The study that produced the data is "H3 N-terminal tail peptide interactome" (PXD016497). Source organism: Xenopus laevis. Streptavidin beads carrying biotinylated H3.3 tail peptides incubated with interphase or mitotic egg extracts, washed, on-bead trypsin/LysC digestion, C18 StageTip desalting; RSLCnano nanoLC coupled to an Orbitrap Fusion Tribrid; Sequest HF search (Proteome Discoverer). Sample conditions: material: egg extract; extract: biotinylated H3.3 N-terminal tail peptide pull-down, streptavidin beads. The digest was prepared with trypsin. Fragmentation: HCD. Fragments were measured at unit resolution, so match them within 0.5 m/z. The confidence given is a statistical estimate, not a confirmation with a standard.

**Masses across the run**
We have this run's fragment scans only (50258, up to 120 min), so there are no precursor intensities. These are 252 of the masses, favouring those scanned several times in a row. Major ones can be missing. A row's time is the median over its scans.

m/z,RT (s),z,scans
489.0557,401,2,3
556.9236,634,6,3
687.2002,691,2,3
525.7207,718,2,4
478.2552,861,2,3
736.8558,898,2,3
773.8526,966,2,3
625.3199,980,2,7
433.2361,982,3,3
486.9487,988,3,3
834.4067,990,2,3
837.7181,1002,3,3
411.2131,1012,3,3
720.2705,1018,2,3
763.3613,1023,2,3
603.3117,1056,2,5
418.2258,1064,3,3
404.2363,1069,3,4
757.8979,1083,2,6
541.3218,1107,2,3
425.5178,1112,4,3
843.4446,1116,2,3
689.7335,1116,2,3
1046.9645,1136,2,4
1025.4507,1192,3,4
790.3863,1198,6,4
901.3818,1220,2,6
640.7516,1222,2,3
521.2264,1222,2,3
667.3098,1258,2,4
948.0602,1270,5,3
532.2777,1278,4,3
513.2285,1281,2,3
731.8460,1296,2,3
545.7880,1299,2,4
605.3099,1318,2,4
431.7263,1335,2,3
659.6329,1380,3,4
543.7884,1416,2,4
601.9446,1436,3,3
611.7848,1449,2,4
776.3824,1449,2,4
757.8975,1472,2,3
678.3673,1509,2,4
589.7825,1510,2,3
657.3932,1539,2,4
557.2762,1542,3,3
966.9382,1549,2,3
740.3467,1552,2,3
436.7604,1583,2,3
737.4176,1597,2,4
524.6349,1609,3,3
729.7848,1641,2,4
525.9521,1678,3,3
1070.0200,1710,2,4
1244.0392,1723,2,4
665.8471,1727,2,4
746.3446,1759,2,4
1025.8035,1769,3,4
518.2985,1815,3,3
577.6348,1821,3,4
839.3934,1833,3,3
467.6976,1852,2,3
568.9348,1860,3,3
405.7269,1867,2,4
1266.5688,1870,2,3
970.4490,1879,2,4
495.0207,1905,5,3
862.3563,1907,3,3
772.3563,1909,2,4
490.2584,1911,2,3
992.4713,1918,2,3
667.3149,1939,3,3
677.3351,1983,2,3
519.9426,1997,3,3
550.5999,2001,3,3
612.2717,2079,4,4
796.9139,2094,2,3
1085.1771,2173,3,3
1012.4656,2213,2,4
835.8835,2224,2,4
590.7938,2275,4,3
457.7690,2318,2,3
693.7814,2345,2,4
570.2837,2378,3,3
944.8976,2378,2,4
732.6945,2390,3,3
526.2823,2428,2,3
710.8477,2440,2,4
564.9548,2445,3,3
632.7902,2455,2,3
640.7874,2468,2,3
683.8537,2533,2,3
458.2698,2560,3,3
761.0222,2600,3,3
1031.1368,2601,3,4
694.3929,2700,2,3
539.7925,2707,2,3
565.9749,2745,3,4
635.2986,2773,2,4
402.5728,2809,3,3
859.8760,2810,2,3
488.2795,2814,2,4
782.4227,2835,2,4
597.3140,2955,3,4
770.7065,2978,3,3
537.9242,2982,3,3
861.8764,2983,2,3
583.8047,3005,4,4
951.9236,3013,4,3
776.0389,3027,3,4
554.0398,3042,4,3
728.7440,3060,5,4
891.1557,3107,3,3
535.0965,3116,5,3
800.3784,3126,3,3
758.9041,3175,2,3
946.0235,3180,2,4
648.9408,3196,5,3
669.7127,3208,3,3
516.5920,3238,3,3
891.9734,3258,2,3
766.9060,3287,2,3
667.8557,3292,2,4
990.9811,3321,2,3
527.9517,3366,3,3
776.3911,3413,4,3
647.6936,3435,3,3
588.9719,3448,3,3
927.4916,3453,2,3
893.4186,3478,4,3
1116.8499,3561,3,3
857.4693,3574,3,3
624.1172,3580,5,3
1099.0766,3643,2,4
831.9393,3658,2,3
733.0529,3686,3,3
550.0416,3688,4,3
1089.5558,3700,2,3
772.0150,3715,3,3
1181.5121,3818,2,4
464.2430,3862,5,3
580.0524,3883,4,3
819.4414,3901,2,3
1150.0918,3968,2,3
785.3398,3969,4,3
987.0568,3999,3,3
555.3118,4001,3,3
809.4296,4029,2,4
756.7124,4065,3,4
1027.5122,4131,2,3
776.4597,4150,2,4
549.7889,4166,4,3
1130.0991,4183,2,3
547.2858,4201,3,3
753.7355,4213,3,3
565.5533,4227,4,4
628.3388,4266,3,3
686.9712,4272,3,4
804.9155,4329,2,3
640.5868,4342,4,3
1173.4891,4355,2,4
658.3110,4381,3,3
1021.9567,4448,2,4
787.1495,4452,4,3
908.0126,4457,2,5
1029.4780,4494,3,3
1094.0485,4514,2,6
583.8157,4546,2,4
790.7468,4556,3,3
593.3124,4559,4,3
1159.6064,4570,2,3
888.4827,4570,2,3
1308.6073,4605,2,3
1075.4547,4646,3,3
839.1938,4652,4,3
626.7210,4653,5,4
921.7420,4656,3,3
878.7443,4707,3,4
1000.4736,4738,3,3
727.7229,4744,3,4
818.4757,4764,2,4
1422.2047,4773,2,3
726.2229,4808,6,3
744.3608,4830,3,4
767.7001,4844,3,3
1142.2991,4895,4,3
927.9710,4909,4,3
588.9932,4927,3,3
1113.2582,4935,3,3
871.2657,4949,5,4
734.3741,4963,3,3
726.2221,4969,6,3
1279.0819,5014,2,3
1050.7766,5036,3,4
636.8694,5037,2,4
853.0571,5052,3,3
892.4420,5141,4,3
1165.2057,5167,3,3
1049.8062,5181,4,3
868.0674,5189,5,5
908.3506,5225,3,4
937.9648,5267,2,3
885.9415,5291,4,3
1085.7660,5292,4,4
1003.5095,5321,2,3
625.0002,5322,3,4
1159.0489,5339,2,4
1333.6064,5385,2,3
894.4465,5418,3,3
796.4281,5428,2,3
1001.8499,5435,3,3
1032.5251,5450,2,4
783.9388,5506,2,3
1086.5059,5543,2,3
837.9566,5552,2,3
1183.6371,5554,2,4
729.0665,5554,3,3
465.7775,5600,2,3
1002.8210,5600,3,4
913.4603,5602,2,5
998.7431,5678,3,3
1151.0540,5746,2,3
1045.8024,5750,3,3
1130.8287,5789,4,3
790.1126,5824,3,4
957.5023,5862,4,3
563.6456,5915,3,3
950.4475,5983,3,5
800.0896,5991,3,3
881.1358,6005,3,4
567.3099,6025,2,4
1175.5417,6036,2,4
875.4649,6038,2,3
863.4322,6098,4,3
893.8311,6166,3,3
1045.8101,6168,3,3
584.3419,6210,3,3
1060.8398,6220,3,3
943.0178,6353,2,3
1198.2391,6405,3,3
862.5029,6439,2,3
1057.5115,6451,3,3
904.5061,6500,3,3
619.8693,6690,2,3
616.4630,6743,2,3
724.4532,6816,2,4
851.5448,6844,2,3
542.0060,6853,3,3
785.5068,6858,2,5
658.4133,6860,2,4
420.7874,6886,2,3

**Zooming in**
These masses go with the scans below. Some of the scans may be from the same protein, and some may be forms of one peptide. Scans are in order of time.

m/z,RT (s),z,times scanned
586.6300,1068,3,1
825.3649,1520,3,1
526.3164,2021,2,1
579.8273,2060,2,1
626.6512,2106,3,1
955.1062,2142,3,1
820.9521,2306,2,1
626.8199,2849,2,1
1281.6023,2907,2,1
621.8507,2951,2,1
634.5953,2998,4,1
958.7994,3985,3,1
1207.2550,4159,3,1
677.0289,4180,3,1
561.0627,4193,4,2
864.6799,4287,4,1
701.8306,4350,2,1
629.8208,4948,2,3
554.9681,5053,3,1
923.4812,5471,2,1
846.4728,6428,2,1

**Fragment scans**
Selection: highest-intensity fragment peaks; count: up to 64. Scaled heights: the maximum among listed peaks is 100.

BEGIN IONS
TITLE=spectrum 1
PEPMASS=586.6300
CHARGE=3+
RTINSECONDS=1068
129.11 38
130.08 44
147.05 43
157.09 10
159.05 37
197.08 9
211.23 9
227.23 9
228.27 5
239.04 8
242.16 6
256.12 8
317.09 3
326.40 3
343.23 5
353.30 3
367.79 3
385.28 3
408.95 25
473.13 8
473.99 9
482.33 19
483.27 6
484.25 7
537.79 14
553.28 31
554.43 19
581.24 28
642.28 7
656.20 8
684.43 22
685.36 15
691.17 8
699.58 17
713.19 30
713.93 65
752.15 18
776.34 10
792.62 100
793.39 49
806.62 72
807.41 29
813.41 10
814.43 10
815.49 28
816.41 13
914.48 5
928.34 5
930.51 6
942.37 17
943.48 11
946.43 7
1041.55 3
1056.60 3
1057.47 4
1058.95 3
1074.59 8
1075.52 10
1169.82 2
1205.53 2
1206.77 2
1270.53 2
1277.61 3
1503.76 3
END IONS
Proposed peptides:
  RVPEAMEEVRNGGWK (confident, 99%)
From: Glyoxylate reductase/hydroxypyruvate reductase (LOC398508, Q6NTT1)
Ions assigned: a(1) or y(1)-H2O 129.11 | y(1)-NH3 130.08 | y(1) 147.05 | immonium W 159.05 | b(2)-NH3 239.04 | b(2) 256.12 | b(3) 353.30 | y(7)++ 408.95 | y(8)++ 473.13 | b(4) 482.33 | b(4) iso1 483.27 | y(9)++ 537.79 | b(5) 553.28 | b(11)++ 656.20 | b(6) 684.43 | b(13)++ 713.19 | y(13)++ 752.15 | b(14)++ 806.62 | b(7) 813.41 | y(8)-NH3 928.34 | b(8) 942.37 | b(8) iso1 943.48 | b(9) 1041.55 | y(9)-NH3 1057.47 | y(9) 1074.59 | y(10) 1205.53

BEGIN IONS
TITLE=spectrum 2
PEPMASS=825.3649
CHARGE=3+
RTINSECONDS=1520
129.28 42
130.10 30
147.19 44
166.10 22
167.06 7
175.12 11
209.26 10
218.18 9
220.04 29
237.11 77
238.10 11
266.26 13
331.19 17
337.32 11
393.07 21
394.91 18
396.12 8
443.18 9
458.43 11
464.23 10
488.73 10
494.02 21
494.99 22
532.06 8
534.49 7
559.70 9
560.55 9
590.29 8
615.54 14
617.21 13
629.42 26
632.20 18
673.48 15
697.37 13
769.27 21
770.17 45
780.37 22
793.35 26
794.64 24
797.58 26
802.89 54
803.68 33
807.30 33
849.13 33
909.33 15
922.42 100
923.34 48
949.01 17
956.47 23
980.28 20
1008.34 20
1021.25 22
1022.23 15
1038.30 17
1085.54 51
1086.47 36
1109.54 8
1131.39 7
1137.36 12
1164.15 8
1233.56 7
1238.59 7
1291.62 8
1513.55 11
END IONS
Proposed peptides: unknown

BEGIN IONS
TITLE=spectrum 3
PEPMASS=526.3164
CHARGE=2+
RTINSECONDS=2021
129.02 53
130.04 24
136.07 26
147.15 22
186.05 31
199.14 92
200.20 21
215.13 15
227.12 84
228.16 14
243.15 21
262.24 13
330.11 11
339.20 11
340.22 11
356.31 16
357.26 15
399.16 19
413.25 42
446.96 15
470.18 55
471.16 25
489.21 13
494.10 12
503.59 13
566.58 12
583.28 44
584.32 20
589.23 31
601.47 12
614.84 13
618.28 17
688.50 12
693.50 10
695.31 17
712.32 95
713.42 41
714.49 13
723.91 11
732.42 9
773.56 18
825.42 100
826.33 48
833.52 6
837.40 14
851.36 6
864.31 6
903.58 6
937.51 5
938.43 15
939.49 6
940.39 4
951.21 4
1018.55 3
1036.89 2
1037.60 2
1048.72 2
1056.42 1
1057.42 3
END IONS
Proposed peptides:
  LLIELAHSR (confident, 99%)
From: Glucose-6-phosphate isomerase (gpi.L, A0A1L8GL32)
Ions assigned: a(2) 199.14 | b(2) 227.12 | y(2) 262.24 | b(3) 340.22 | y(3) 399.16 | y(7)++ 413.25 | y(4) 470.18 | y(5) 583.28 | y(5) iso1 584.32 | y(6)-NH3 695.31 | y(6) 712.32 | y(6) iso1 713.42 | y(7) 825.42 | y(7) iso1 826.33 | y(8) 938.43 | y(8) iso1 939.49

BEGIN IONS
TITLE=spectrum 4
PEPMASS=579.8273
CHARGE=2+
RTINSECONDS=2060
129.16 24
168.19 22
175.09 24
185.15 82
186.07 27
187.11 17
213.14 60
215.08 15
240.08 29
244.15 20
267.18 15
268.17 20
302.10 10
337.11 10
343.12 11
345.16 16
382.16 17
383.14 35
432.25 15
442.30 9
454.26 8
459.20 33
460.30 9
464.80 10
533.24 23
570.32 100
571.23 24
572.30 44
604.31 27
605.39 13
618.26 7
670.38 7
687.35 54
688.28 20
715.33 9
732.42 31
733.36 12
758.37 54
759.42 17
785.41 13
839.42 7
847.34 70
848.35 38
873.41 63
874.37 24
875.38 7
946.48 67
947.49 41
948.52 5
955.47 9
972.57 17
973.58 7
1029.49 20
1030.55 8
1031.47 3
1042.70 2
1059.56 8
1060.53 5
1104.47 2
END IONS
Proposed peptides:
  VLVDQATGLSR (confident, 99%)
From: ELAV-like protein 1-B (elavl1-b, Q5U259) (or a close relative)
Ions assigned: y(1) 175.09 | a(2) 185.15 | b(2) 213.14 | y(2)-H2O 244.15 | y(5)++ 267.18 | y(4) 432.25 | y(5) 533.24 | y(6) 604.31 | y(6) iso1 605.39 | y(7)-NH3 715.33 | y(7) 732.42 | y(7) iso1 733.36 | y(8) 847.34 | y(8) iso1 848.35 | y(9) 946.48 | y(9) iso1 947.49 | y(10) 1059.56 | y(10) iso1 1060.53

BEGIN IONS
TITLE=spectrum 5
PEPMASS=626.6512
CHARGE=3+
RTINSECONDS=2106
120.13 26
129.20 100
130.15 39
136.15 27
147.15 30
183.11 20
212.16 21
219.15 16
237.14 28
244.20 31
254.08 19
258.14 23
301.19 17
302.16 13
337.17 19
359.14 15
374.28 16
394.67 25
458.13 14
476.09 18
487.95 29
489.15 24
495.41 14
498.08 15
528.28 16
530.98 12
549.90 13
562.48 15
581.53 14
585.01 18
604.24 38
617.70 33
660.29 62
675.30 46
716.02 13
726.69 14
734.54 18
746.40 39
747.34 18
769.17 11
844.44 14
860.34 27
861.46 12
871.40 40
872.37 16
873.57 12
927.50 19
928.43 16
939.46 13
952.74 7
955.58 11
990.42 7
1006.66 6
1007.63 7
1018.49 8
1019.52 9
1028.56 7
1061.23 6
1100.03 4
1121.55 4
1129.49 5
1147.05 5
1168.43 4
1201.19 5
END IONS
Proposed peptides:
  GTIKPYPNFNAADDVQK (confident, 99%)
From: Annexin (anxa4.L, Q90X16)
Ions assigned: immonium F 120.13 | immonium Y 136.15 | y(1) 147.15 | a(3) 244.20 | b(3)-H2O 254.08 | y(2)-NH3 258.14 | y(3) 374.28 | y(5) 604.24 | b(6) 660.29 | y(6) 675.30 | y(7) 746.40 | y(7) iso1 747.34 | y(8) or y(15)++ 860.34 | b(8) 871.40 | b(8) iso1 872.37 | y(9)-NH3 990.42 | b(9) 1018.49 | y(10) 1121.55

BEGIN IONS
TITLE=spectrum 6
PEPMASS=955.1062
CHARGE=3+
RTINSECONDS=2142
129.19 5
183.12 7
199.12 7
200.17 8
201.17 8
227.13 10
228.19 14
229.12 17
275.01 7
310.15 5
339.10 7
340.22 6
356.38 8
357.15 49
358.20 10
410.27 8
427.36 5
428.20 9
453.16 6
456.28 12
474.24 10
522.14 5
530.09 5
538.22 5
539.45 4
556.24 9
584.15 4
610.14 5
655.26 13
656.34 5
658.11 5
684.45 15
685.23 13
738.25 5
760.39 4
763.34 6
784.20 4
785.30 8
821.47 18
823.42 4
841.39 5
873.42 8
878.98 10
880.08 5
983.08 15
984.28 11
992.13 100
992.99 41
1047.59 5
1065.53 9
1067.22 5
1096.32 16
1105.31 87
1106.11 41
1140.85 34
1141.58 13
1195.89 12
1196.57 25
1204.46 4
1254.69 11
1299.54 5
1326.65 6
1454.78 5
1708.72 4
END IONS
Proposed peptides: none found

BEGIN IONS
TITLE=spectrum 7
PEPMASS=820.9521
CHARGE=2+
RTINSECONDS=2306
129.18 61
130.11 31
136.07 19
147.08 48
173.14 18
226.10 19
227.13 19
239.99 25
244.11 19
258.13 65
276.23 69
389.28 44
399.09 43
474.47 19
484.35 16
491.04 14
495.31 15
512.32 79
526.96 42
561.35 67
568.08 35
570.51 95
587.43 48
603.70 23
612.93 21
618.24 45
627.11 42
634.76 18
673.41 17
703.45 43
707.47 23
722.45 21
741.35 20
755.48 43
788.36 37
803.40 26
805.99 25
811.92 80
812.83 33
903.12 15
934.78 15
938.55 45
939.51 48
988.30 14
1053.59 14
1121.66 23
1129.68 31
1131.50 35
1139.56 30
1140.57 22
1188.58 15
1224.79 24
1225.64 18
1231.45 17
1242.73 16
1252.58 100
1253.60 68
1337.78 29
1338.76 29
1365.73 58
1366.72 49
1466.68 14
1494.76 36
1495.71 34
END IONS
Proposed peptides:
  NQRIPLTDNSLIEK (confident, 99%)
From: Large ribosomal subunit protein uL30 (rpl7.S, A0A974HEA8)
Ions assigned: y(1)-H2O 129.18 | y(1) 147.08 | b(2)-NH3 226.10 | y(2) 276.23 | y(3) 389.28 | b(3) 399.09 | a(4) or y(4)-H2O 484.35 | b(4)-NH3 495.31 | b(4) 512.32 | b(9)++ 526.96 | b(10)++ 570.51 | y(11)-H2O++ 612.93 | y(6) 703.45 | b(6) 722.45 | precursor-H2O++ 811.92 | b(8) 938.55 | b(10)-H2O 1121.66 | y(10) 1129.68 | b(10) 1139.56 | b(10) iso1 1140.57 | y(11) 1242.73 | b(11) 1252.58 | b(11) iso1 1253.60 | a(12) 1337.78 | b(12) 1365.73 | b(12) iso1 1366.72 | b(13) 1494.76 | b(13) iso1 1495.71

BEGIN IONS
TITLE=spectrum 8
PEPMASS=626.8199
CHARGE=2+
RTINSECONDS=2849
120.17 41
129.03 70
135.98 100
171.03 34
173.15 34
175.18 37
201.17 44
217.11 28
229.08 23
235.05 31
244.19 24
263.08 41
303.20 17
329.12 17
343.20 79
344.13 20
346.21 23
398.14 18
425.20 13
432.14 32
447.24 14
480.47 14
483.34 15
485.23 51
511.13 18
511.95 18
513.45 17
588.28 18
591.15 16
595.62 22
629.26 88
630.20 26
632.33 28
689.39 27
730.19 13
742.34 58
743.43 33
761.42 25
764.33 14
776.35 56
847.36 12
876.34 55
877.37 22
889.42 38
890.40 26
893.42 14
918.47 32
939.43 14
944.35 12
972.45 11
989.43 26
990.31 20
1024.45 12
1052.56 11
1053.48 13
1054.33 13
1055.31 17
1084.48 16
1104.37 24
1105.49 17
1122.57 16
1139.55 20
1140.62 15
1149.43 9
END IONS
Proposed peptides:
  LSYFIGNDPAR (confident, 99%)
From: Blastomere cadherin (P33152)
Ions assigned: immonium F 120.17 | immonium Y 135.98 | a(2) 173.15 | y(1) 175.18 | b(2) 201.17 | y(2)-NH3 229.08 | y(3) 343.20 | b(3)-H2O 346.21 | a(4) 483.34 | b(4) 511.13 | y(6) 629.26 | y(6) iso1 630.20 | y(7) 742.34 | y(7) iso1 743.43 | y(8) 889.42 | y(8) iso1 890.40 | b(8)-NH3 893.42 | b(9)-H2O 989.43 | b(9)-H2O iso1 990.31 | y(9) 1052.56 | y(10) 1139.55 | y(10) iso1 1140.62

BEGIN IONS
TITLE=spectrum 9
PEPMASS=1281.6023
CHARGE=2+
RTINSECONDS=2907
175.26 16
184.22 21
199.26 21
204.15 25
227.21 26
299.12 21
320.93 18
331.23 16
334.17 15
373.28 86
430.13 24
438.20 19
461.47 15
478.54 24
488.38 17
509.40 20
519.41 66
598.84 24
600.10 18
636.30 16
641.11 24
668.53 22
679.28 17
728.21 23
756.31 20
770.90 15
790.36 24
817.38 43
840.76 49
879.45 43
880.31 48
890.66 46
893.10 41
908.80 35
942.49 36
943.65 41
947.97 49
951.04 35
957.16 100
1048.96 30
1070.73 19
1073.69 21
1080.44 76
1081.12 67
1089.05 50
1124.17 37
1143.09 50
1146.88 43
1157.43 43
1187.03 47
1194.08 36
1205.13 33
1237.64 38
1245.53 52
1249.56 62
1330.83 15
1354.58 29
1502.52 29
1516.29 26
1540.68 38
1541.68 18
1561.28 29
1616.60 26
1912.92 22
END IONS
Proposed peptides: unknown

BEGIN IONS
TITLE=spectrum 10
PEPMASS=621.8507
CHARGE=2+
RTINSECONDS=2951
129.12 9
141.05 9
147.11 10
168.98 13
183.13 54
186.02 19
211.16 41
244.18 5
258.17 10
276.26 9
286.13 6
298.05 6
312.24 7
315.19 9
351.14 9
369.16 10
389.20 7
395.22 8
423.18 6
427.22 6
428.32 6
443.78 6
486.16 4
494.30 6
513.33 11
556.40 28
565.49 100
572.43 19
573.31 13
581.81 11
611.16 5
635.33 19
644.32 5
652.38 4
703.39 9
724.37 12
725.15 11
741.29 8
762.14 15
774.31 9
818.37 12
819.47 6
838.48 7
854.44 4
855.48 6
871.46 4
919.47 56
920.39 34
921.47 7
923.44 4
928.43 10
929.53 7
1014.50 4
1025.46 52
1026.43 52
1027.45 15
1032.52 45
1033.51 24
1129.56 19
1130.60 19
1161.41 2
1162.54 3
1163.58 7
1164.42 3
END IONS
Against scan 7, the neutral mass is about 398.20 Da lighter. Recurring here: that scan's y(1), y(2), y(3), y(6) and y(10). Shifted by that mass: scan 7's b(10) to 741.29 (b(7) here), b(11) to 854.44 (b(8) here).
Proposed peptides:
  IPLTDNSLIEK (confident, 99%)
From: Large ribosomal subunit protein uL30 (rpl7.S, A0A974HEA8)
Ions assigned: y(1)-H2O 129.12 | y(1) 147.11 | a(2) 183.13 | b(2) 211.16 | y(2)-H2O 258.17 | y(2) 276.26 | y(5)-H2O++ 286.13 | y(3) 389.20 | y(10)-H2O++ 556.40 | y(10)++ 565.49 | y(6) 703.39 | b(7)-NH3 724.37 | b(7) 741.29 | y(7) 818.37 | y(7) iso1 819.47 | b(8) 854.44 | y(8) 919.47 | y(8) iso1 920.39 | y(9)-H2O 1014.50 | y(9) 1032.52 | y(9) iso1 1033.51 | y(10) 1129.56

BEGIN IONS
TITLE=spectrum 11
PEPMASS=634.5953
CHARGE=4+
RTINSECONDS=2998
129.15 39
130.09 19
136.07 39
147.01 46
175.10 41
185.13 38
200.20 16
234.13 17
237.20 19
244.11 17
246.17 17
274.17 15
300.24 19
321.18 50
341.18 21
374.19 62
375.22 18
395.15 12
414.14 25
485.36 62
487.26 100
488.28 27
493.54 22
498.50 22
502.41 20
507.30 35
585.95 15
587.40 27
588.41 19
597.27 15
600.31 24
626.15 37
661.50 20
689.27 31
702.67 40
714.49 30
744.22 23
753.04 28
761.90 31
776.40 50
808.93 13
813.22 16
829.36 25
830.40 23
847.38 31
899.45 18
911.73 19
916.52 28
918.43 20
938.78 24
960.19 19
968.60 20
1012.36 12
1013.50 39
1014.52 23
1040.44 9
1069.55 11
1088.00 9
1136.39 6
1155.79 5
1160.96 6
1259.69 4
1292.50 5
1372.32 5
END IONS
Proposed peptides:
  VLRKEPYVSTFTTPSDNLLAQR (confident, 99%)
From: Aurora kinase B-A (aurkb-a, Q6DE08)
Ions assigned: immonium Y 136.07 | y(1) 175.10 | a(2) or b(3)++ 185.13 | y(4)++ 244.11 | a(3) 341.18 | y(3) 374.19 | y(3) iso1 375.22 | y(4) 487.26 | y(4) iso1 488.28 | b(8)++ 493.54 | y(9)++ 507.30 | b(10)++ 587.40 | y(5) 600.31 | y(6) 714.49 | b(13)-H2O++ 753.04 | b(13)++ 761.90 | y(7) 829.36 | y(8)-NH3 899.45 | b(16)++ 911.73 | y(8) 916.52 | b(17)++ or b(8)-NH3 968.60 | y(9) 1013.50 | y(9) iso1 1014.52 | b(10)-H2O 1155.79

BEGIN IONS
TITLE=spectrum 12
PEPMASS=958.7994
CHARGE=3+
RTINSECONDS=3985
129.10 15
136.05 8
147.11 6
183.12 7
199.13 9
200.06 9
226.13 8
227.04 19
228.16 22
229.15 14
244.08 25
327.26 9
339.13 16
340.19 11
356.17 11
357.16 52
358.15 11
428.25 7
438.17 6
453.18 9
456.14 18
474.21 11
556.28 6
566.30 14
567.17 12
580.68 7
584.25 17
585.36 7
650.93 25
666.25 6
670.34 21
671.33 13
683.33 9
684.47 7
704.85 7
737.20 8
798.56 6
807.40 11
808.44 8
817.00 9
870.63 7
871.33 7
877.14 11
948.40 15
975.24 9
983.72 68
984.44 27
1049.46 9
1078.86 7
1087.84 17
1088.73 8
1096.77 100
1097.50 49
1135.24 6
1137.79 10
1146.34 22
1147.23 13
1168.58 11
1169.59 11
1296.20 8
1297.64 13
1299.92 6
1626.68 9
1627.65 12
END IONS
Proposed peptides:
  VEQVQVPEPEISELEMDDHPVAQQK (confident, 99%)
From: Uncharacterized protein LOC735156 isoform X1 (dlgap5.L, A0A8J1LF02)
Ions assigned: y(1)-H2O 129.10 | y(1) 147.11 | b(3)-H2O 339.13 | b(3) 357.16 | b(3) iso1 358.15 | a(4) 428.25 | b(4)-H2O 438.17 | b(4) 456.14 | y(4) 474.21 | b(5)-H2O 566.30 | y(15)+++ 580.68 | b(5) 584.25 | b(5) iso1 585.36 | b(6)-NH3 666.25 | y(6) 670.34 | b(6) 683.33 | y(7) 807.40 | y(15)++ 870.63 | y(17)++ 983.72 | y(19)++ 1096.77 | y(20)++ 1146.34 | y(10) 1168.58 | y(11) 1297.64 | y(14) 1626.68

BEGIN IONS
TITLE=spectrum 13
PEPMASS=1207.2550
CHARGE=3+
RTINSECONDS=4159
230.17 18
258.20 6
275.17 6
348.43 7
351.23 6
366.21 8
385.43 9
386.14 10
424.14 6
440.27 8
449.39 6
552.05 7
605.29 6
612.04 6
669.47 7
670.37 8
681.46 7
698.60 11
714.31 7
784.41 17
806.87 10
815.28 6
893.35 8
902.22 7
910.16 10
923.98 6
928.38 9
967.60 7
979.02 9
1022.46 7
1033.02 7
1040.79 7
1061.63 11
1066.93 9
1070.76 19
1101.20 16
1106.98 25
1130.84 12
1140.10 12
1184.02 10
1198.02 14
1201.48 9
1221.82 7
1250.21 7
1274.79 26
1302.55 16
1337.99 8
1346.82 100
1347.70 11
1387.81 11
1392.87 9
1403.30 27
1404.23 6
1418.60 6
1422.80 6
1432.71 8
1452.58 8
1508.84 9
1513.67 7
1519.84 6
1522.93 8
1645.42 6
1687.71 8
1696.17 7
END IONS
Proposed peptides:
  TQTAGEQVLPVEQVPEPERSELGMDDNPVAQQK (probable, 90%)
From: Uncharacterized protein LOC735156 isoform X1 (dlgap5.L, A0A8J1LF02)
Ions assigned: b(2) 230.17 | y(2)-NH3 258.20 | y(2) 275.17 | y(3)-NH3 386.14 | y(6) 670.37 | y(7) 784.41 | b(8) 815.28 | b(17)-H2O++ 893.35 | b(9) 928.38 | y(19)-H2O++ 1061.63 | y(19)++ 1070.76 | y(31)+++ 1130.84 | y(21)++ 1184.02 | precursor-H2O+++ 1201.48 | y(24)++ 1346.82 | y(25)++ 1403.30 | b(26)++ 1418.60 | y(14)-H2O 1513.67 | y(30)++ 1645.42 | y(15) 1687.71 | y(31)++ 1696.17

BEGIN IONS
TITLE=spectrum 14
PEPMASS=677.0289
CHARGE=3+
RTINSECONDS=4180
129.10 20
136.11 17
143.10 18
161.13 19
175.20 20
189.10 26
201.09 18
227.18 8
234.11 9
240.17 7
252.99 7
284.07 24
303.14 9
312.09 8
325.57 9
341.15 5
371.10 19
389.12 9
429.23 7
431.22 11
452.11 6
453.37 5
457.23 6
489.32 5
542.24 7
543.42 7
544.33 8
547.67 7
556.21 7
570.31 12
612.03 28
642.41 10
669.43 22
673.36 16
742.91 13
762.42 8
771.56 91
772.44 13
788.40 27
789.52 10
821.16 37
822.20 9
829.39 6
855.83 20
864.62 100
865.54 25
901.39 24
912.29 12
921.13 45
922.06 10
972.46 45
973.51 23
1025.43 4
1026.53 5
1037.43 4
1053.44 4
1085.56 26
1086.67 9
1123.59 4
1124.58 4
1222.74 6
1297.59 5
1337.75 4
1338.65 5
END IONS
Proposed peptides:
  STLSVGFDHLALDEIKQR (confident, 99%)
From: Glyoxylate reductase/hydroxypyruvate reductase (LOC398508, Q6NTT1)
Ions assigned: a(2) 161.13 | y(1) 175.20 | b(2) 189.10 | b(3)-H2O 284.07 | y(2) 303.14 | b(4)-H2O 371.10 | b(4) 389.12 | y(3) 431.22 | y(4) 544.33 | y(14)+++ 547.67 | y(10)++ 612.03 | y(11)++ 669.43 | y(5) 673.36 | y(12)++ 742.91 | y(13)-H2O++ 762.42 | y(13)++ 771.56 | y(6) 788.40 | y(6) iso1 789.52 | y(14)++ 821.16 | y(15)++ 864.62 | y(7) 901.39 | y(16)++ 921.13 | y(8) 972.46 | y(8) iso1 973.51 | y(9) 1085.56 | y(9) iso1 1086.67 | y(10) 1222.74 | y(11) 1337.75 | b(13)-H2O 1338.65

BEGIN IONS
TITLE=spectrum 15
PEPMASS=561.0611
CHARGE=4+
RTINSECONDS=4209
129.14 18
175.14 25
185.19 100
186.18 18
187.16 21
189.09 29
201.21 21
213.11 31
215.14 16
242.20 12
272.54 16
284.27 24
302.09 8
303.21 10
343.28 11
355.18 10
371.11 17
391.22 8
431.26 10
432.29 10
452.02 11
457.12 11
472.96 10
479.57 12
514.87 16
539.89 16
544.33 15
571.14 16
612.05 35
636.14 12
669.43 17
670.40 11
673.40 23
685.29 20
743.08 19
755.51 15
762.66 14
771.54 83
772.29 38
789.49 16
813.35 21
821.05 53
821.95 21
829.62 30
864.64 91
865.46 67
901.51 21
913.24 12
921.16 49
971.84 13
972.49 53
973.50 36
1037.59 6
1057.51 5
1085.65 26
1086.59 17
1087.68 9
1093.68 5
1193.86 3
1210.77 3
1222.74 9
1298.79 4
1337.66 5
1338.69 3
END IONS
Against scan 14, the neutral mass is about 212.15 Da heavier. Recurring here: scan 14's y(10)++, y(11), y(11)++, y(12)++, y(13)++, y(14)++, y(15)++ and y(16)++.
Proposed peptides:
  VISTLSVGFDHLALDEIKQR (confident, 99%)
From: Glyoxylate reductase/hydroxypyruvate reductase (LOC398508, Q6NTT1)
Ions assigned: y(1) 175.14 | a(2) 185.19 | b(2) 213.11 | y(2) 303.21 | y(3) 431.26 | y(13)+++ 514.87 | y(4) 544.33 | y(10)++ 612.05 | y(11)++ 669.43 | y(5) 673.40 | y(12)++ 743.08 | y(13)++ 771.54 | y(14)++ 821.05 | y(15)++ 864.64 | y(7) 901.51 | y(16)++ 921.16 | y(17)++ 971.84 | y(8) 972.49 | y(8) iso1 973.50 | y(9) 1085.65 | y(9) iso1 1086.59 | y(10) 1222.74 | y(11) 1337.66 | y(11) iso1 1338.69

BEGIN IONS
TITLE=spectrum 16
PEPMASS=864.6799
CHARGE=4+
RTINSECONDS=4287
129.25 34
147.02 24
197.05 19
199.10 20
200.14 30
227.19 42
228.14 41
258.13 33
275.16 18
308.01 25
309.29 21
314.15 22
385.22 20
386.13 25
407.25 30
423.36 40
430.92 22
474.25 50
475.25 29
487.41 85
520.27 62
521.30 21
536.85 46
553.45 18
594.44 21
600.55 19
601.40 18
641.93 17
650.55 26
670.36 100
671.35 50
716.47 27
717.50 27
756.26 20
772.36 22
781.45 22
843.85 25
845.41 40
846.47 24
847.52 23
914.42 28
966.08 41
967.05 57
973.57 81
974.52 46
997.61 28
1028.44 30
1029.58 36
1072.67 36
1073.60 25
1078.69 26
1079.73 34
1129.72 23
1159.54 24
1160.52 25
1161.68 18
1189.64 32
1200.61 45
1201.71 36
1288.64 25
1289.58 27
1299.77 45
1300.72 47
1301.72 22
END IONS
Proposed peptides:
  VAHVLPVEQVQVPEPESSELEMDDQPVAQQK (confident, 99%)
From: Uncharacterized protein LOC735156 isoform X1 (dlgap5.L, A0A8J1LF02)
Ions assigned: y(1) 147.02 | y(2)-NH3 258.13 | y(2) 275.16 | b(3) 308.01 | b(6)++ 309.29 | y(3)-H2O 385.22 | y(3)-NH3 386.13 | b(4) 407.25 | b(8)++ 423.36 | y(4) 474.25 | b(9)++ 487.41 | b(5) 520.27 | b(5) iso1 521.30 | b(10)++ 536.85 | b(12)++ 650.55 | y(6) 670.36 | y(6) iso1 671.35 | b(7) 716.47 | y(7)-NH3 781.45 | y(15)-H2O++ 843.85 | b(8) 845.41 | b(8) iso1 846.47 | y(17)++ 966.08 | b(9) 973.57 | b(9) iso1 974.52 | y(9) 1028.44 | b(10) 1072.67 | b(10) iso1 1073.60 | y(10) 1159.54 | b(11) 1200.61 | b(11) iso1 1201.71 | y(11) 1288.64 | b(12) 1299.77

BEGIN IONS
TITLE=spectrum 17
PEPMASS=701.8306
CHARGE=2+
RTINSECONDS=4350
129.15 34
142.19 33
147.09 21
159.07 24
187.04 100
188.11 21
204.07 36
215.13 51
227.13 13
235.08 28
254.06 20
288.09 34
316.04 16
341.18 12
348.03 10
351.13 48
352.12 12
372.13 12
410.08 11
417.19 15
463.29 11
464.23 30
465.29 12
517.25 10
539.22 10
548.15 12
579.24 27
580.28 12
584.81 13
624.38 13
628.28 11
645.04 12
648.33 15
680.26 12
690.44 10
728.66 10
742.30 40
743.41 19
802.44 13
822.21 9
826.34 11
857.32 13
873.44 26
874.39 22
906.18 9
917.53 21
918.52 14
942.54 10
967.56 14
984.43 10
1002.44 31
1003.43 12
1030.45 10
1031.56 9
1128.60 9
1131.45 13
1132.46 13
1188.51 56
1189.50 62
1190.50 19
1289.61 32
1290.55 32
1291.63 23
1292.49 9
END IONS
Proposed peptides:
  ITGEEMYDIFGK (confident, 99%)
From: Splicing factor 3B subunit 6 (XELAEV_18028125mg, A0A974CXK6)
Ions assigned: y(1)-H2O 129.15 | y(1) 147.09 | a(2) 187.04 | y(2) 204.07 | b(2) 215.13 | b(3)-H2O 254.06 | y(3) 351.13 | y(3) iso1 352.12 | y(4) 464.23 | y(4) iso1 465.29 | y(5) 579.24 | y(5) iso1 580.28 | y(6) 742.30 | y(6) iso1 743.41 | y(7) 873.44 | y(8)-H2O 984.43 | y(8) 1002.44 | y(8) iso1 1003.43 | y(9) 1131.45 | y(10) 1188.51 | y(11) 1289.61 | y(11) iso1 1290.55

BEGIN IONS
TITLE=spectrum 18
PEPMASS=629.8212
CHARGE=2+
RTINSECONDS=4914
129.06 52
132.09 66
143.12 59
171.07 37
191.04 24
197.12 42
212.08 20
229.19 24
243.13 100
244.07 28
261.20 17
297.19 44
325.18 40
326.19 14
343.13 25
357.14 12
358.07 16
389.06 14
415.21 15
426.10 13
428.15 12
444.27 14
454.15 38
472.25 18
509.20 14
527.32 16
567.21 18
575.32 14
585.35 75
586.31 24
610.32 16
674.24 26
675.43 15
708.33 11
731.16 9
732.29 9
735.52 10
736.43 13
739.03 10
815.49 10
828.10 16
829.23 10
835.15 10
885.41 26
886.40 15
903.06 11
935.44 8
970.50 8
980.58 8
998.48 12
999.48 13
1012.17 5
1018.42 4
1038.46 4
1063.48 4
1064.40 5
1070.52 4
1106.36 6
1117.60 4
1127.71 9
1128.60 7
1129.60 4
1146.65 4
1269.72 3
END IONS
Proposed peptides:
  GLAGEVM(+15.99)PGGIEL (confident, 99%)
From: Glyoxylate reductase/hydroxypyruvate reductase (LOC398508, Q6NTT1)
Ions assigned: y(1) 132.09 | a(2) 143.12 | b(2) 171.07 | y(2)-H2O 243.13 | y(2) 261.20 | b(5) 428.15 | b(6)-H2O 509.20 | b(6) 527.32 | y(6) 585.35 | y(6) iso1 586.31 | b(7) 674.24 | y(7) 732.29 | b(10) 885.41 | b(10) iso1 886.40 | a(11) 970.50 | b(11)-H2O 980.58 | b(11) 998.48 | y(10)-H2O 999.48 | y(11)-H2O 1070.52

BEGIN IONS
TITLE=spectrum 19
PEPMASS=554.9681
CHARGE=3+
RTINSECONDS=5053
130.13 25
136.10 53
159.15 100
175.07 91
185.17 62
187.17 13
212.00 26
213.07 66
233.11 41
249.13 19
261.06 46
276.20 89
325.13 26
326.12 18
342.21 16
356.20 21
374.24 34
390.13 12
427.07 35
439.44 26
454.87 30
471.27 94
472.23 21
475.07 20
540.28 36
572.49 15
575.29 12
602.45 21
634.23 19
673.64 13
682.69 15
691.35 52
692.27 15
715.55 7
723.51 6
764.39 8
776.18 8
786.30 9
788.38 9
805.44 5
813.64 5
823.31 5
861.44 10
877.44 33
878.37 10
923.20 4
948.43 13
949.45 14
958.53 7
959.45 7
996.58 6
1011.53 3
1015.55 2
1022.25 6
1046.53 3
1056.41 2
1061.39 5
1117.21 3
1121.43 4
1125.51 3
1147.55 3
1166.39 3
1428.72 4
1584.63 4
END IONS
Proposed peptides:
  LVEPYIAWGYPNLK (confident, 99%)
From: Large ribosomal subunit protein uL30 (rpl7.S, A0A974HEA8)
Ions assigned: y(1)-NH3 130.13 | immonium Y 136.10 | immonium W 159.15 | a(2) 185.17 | b(2) 213.07 | b(3) 342.21 | y(3)-H2O 356.20 | y(3) 374.24 | y(7)++ 439.44 | y(4) 471.27 | y(4) iso1 472.23 | y(8)++ 475.07 | b(5) 602.45 | y(5) 634.23 | y(6) 691.35 | y(6) iso1 692.27 | b(6) 715.55 | b(7) 786.30 | y(7) 877.44 | y(7) iso1 878.37 | y(8) 948.43 | b(9)-H2O 1011.53

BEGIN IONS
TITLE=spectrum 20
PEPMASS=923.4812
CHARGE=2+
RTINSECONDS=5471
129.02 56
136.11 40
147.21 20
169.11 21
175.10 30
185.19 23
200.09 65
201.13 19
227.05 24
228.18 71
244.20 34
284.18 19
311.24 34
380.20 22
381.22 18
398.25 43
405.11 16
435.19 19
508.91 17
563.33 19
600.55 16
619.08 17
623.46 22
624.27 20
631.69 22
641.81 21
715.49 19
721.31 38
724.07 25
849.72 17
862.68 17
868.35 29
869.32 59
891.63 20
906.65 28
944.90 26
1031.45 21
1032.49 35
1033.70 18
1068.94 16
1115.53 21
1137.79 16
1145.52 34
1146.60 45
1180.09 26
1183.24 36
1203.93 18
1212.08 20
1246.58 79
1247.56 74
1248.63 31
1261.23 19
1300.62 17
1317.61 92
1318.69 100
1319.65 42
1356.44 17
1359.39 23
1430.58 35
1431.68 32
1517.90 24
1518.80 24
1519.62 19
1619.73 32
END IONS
Proposed peptides:
  NLTSIATNYFGTQFLR (confident, 99%)
From: Golgi apparatus membrane protein TVP23 homolog (tvp23b.S, Q3B8L7)
Ions assigned: immonium Y 136.11 | y(1) 175.10 | a(2) 200.09 | b(2) 228.18 | b(4)-H2O 398.25 | y(3) 435.19 | y(4) 563.33 | y(6) 721.31 | y(7) 868.35 | y(8) 1031.45 | y(9) 1145.52 | y(10) 1246.58 | y(10) iso1 1247.56 | y(11)-NH3 1300.62 | y(11) 1317.61 | y(12) 1430.58 | y(12) iso1 1431.68 | y(13) 1517.90 | y(13) iso1 1518.80

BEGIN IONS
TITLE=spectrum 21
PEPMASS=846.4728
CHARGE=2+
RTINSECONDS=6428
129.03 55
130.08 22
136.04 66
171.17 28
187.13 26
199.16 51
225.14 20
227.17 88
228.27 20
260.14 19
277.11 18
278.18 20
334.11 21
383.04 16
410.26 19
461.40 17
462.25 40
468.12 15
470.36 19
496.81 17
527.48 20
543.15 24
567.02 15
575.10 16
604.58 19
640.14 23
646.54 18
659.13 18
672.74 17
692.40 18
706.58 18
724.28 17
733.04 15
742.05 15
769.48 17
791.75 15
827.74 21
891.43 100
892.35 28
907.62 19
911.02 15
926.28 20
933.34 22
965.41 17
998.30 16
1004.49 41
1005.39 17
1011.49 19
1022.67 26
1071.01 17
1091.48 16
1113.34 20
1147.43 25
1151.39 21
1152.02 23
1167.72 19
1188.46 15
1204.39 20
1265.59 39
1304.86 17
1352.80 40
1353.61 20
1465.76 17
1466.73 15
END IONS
Proposed peptides:
  ILLSNFLAQTEALMK (confident, 99%)
From: Glucose-6-phosphate isomerase (gpi.L, A0A1L8GL32)
Ions assigned: y(1)-H2O 129.03 | a(2) 199.16 | b(2) 227.17 | y(2)-H2O 260.14 | y(2) 278.18 | y(4) 462.25 | y(6) 692.40 | y(8) 891.43 | y(8) iso1 892.35 | y(9) 1004.49 | y(9) iso1 1005.39 | y(11) 1265.59 | y(12) 1352.80 | y(12) iso1 1353.61 | y(13) 1465.76 | y(13) iso1 1466.73

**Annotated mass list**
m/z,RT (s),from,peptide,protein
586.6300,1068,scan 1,RVPEAMEEVRNGGWK,Glyoxylate reductase/hydroxypyruvate reductase (Q6NTT1)
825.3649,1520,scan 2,unknown,-
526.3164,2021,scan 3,LLIELAHSR,gpi.L
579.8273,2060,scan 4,VLVDQATGLSR,elavl1-b (or a close relative)
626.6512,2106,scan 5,GTIKPYPNFNAADDVQK,anxa4.L
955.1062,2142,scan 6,unknown,-
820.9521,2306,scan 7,NQRIPLTDNSLIEK,rpl7.S
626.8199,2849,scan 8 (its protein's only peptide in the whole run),LSYFIGNDPAR,Blastomere cadherin (P33152) (rests on one peptide)
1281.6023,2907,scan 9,unknown,-
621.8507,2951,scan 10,IPLTDNSLIEK,rpl7.S
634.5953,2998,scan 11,VLRKEPYVSTFTTPSDNLLAQR,aurkb-a
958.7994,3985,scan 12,VEQVQVPEPEISELEMDDHPVAQQK,dlgap5.L
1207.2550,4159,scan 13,TQTAGEQVLPVEQVPEPERSELGMDDNPVAQQK,dlgap5.L
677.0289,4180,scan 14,STLSVGFDHLALDEIKQR,Glyoxylate reductase/hydroxypyruvate reductase (Q6NTT1)
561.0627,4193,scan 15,VISTLSVGFDHLALDEIKQR,Glyoxylate reductase/hydroxypyruvate reductase (Q6NTT1)
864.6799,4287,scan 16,VAHVLPVEQVQVPEPESSELEMDDQPVAQQK,dlgap5.L
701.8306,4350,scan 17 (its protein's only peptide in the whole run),ITGEEMYDIFGK,Splicing factor 3B subunit 6 (A0A974CXK6) (rests on one peptide)
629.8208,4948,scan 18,GLAGEVM(+15.99)PGGIEL,Glyoxylate reductase/hydroxypyruvate reductase (Q6NTT1)
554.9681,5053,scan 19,LVEPYIAWGYPNLK,rpl7.S
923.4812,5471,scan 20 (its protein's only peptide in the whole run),NLTSIATNYFGTQFLR,tvp23b.S (rests on one peptide)
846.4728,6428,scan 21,ILLSNFLAQTEALMK,gpi.L

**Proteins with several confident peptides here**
- Scans 1, 14, 15 and 18: 4 peptides of Glyoxylate reductase/hydroxypyruvate reductase (LOC398508, Q6NTT1). These scans cover residues 92-111, 140-154 and 331-343 of its 343 residues.
- Scans 3 and 21: 2 peptides of Glucose-6-phosphate isomerase (gpi.L, A0A1L8GL32). These scans cover residues 66-74 and 423-437 of its 553 residues.
- Scans 7, 10 and 19: 3 peptides of Large ribosomal subunit protein uL30 (rpl7.S, A0A974HEA8). These scans cover residues 133-146 and 162-175 of its 246 residues.
- Scans 12, 13 and 16: 3 peptides of Uncharacterized protein LOC735156 isoform X1 (dlgap5.L, A0A8J1LF02). These scans cover residues 351-383, 801-831 and 900-924 of its 1599 residues.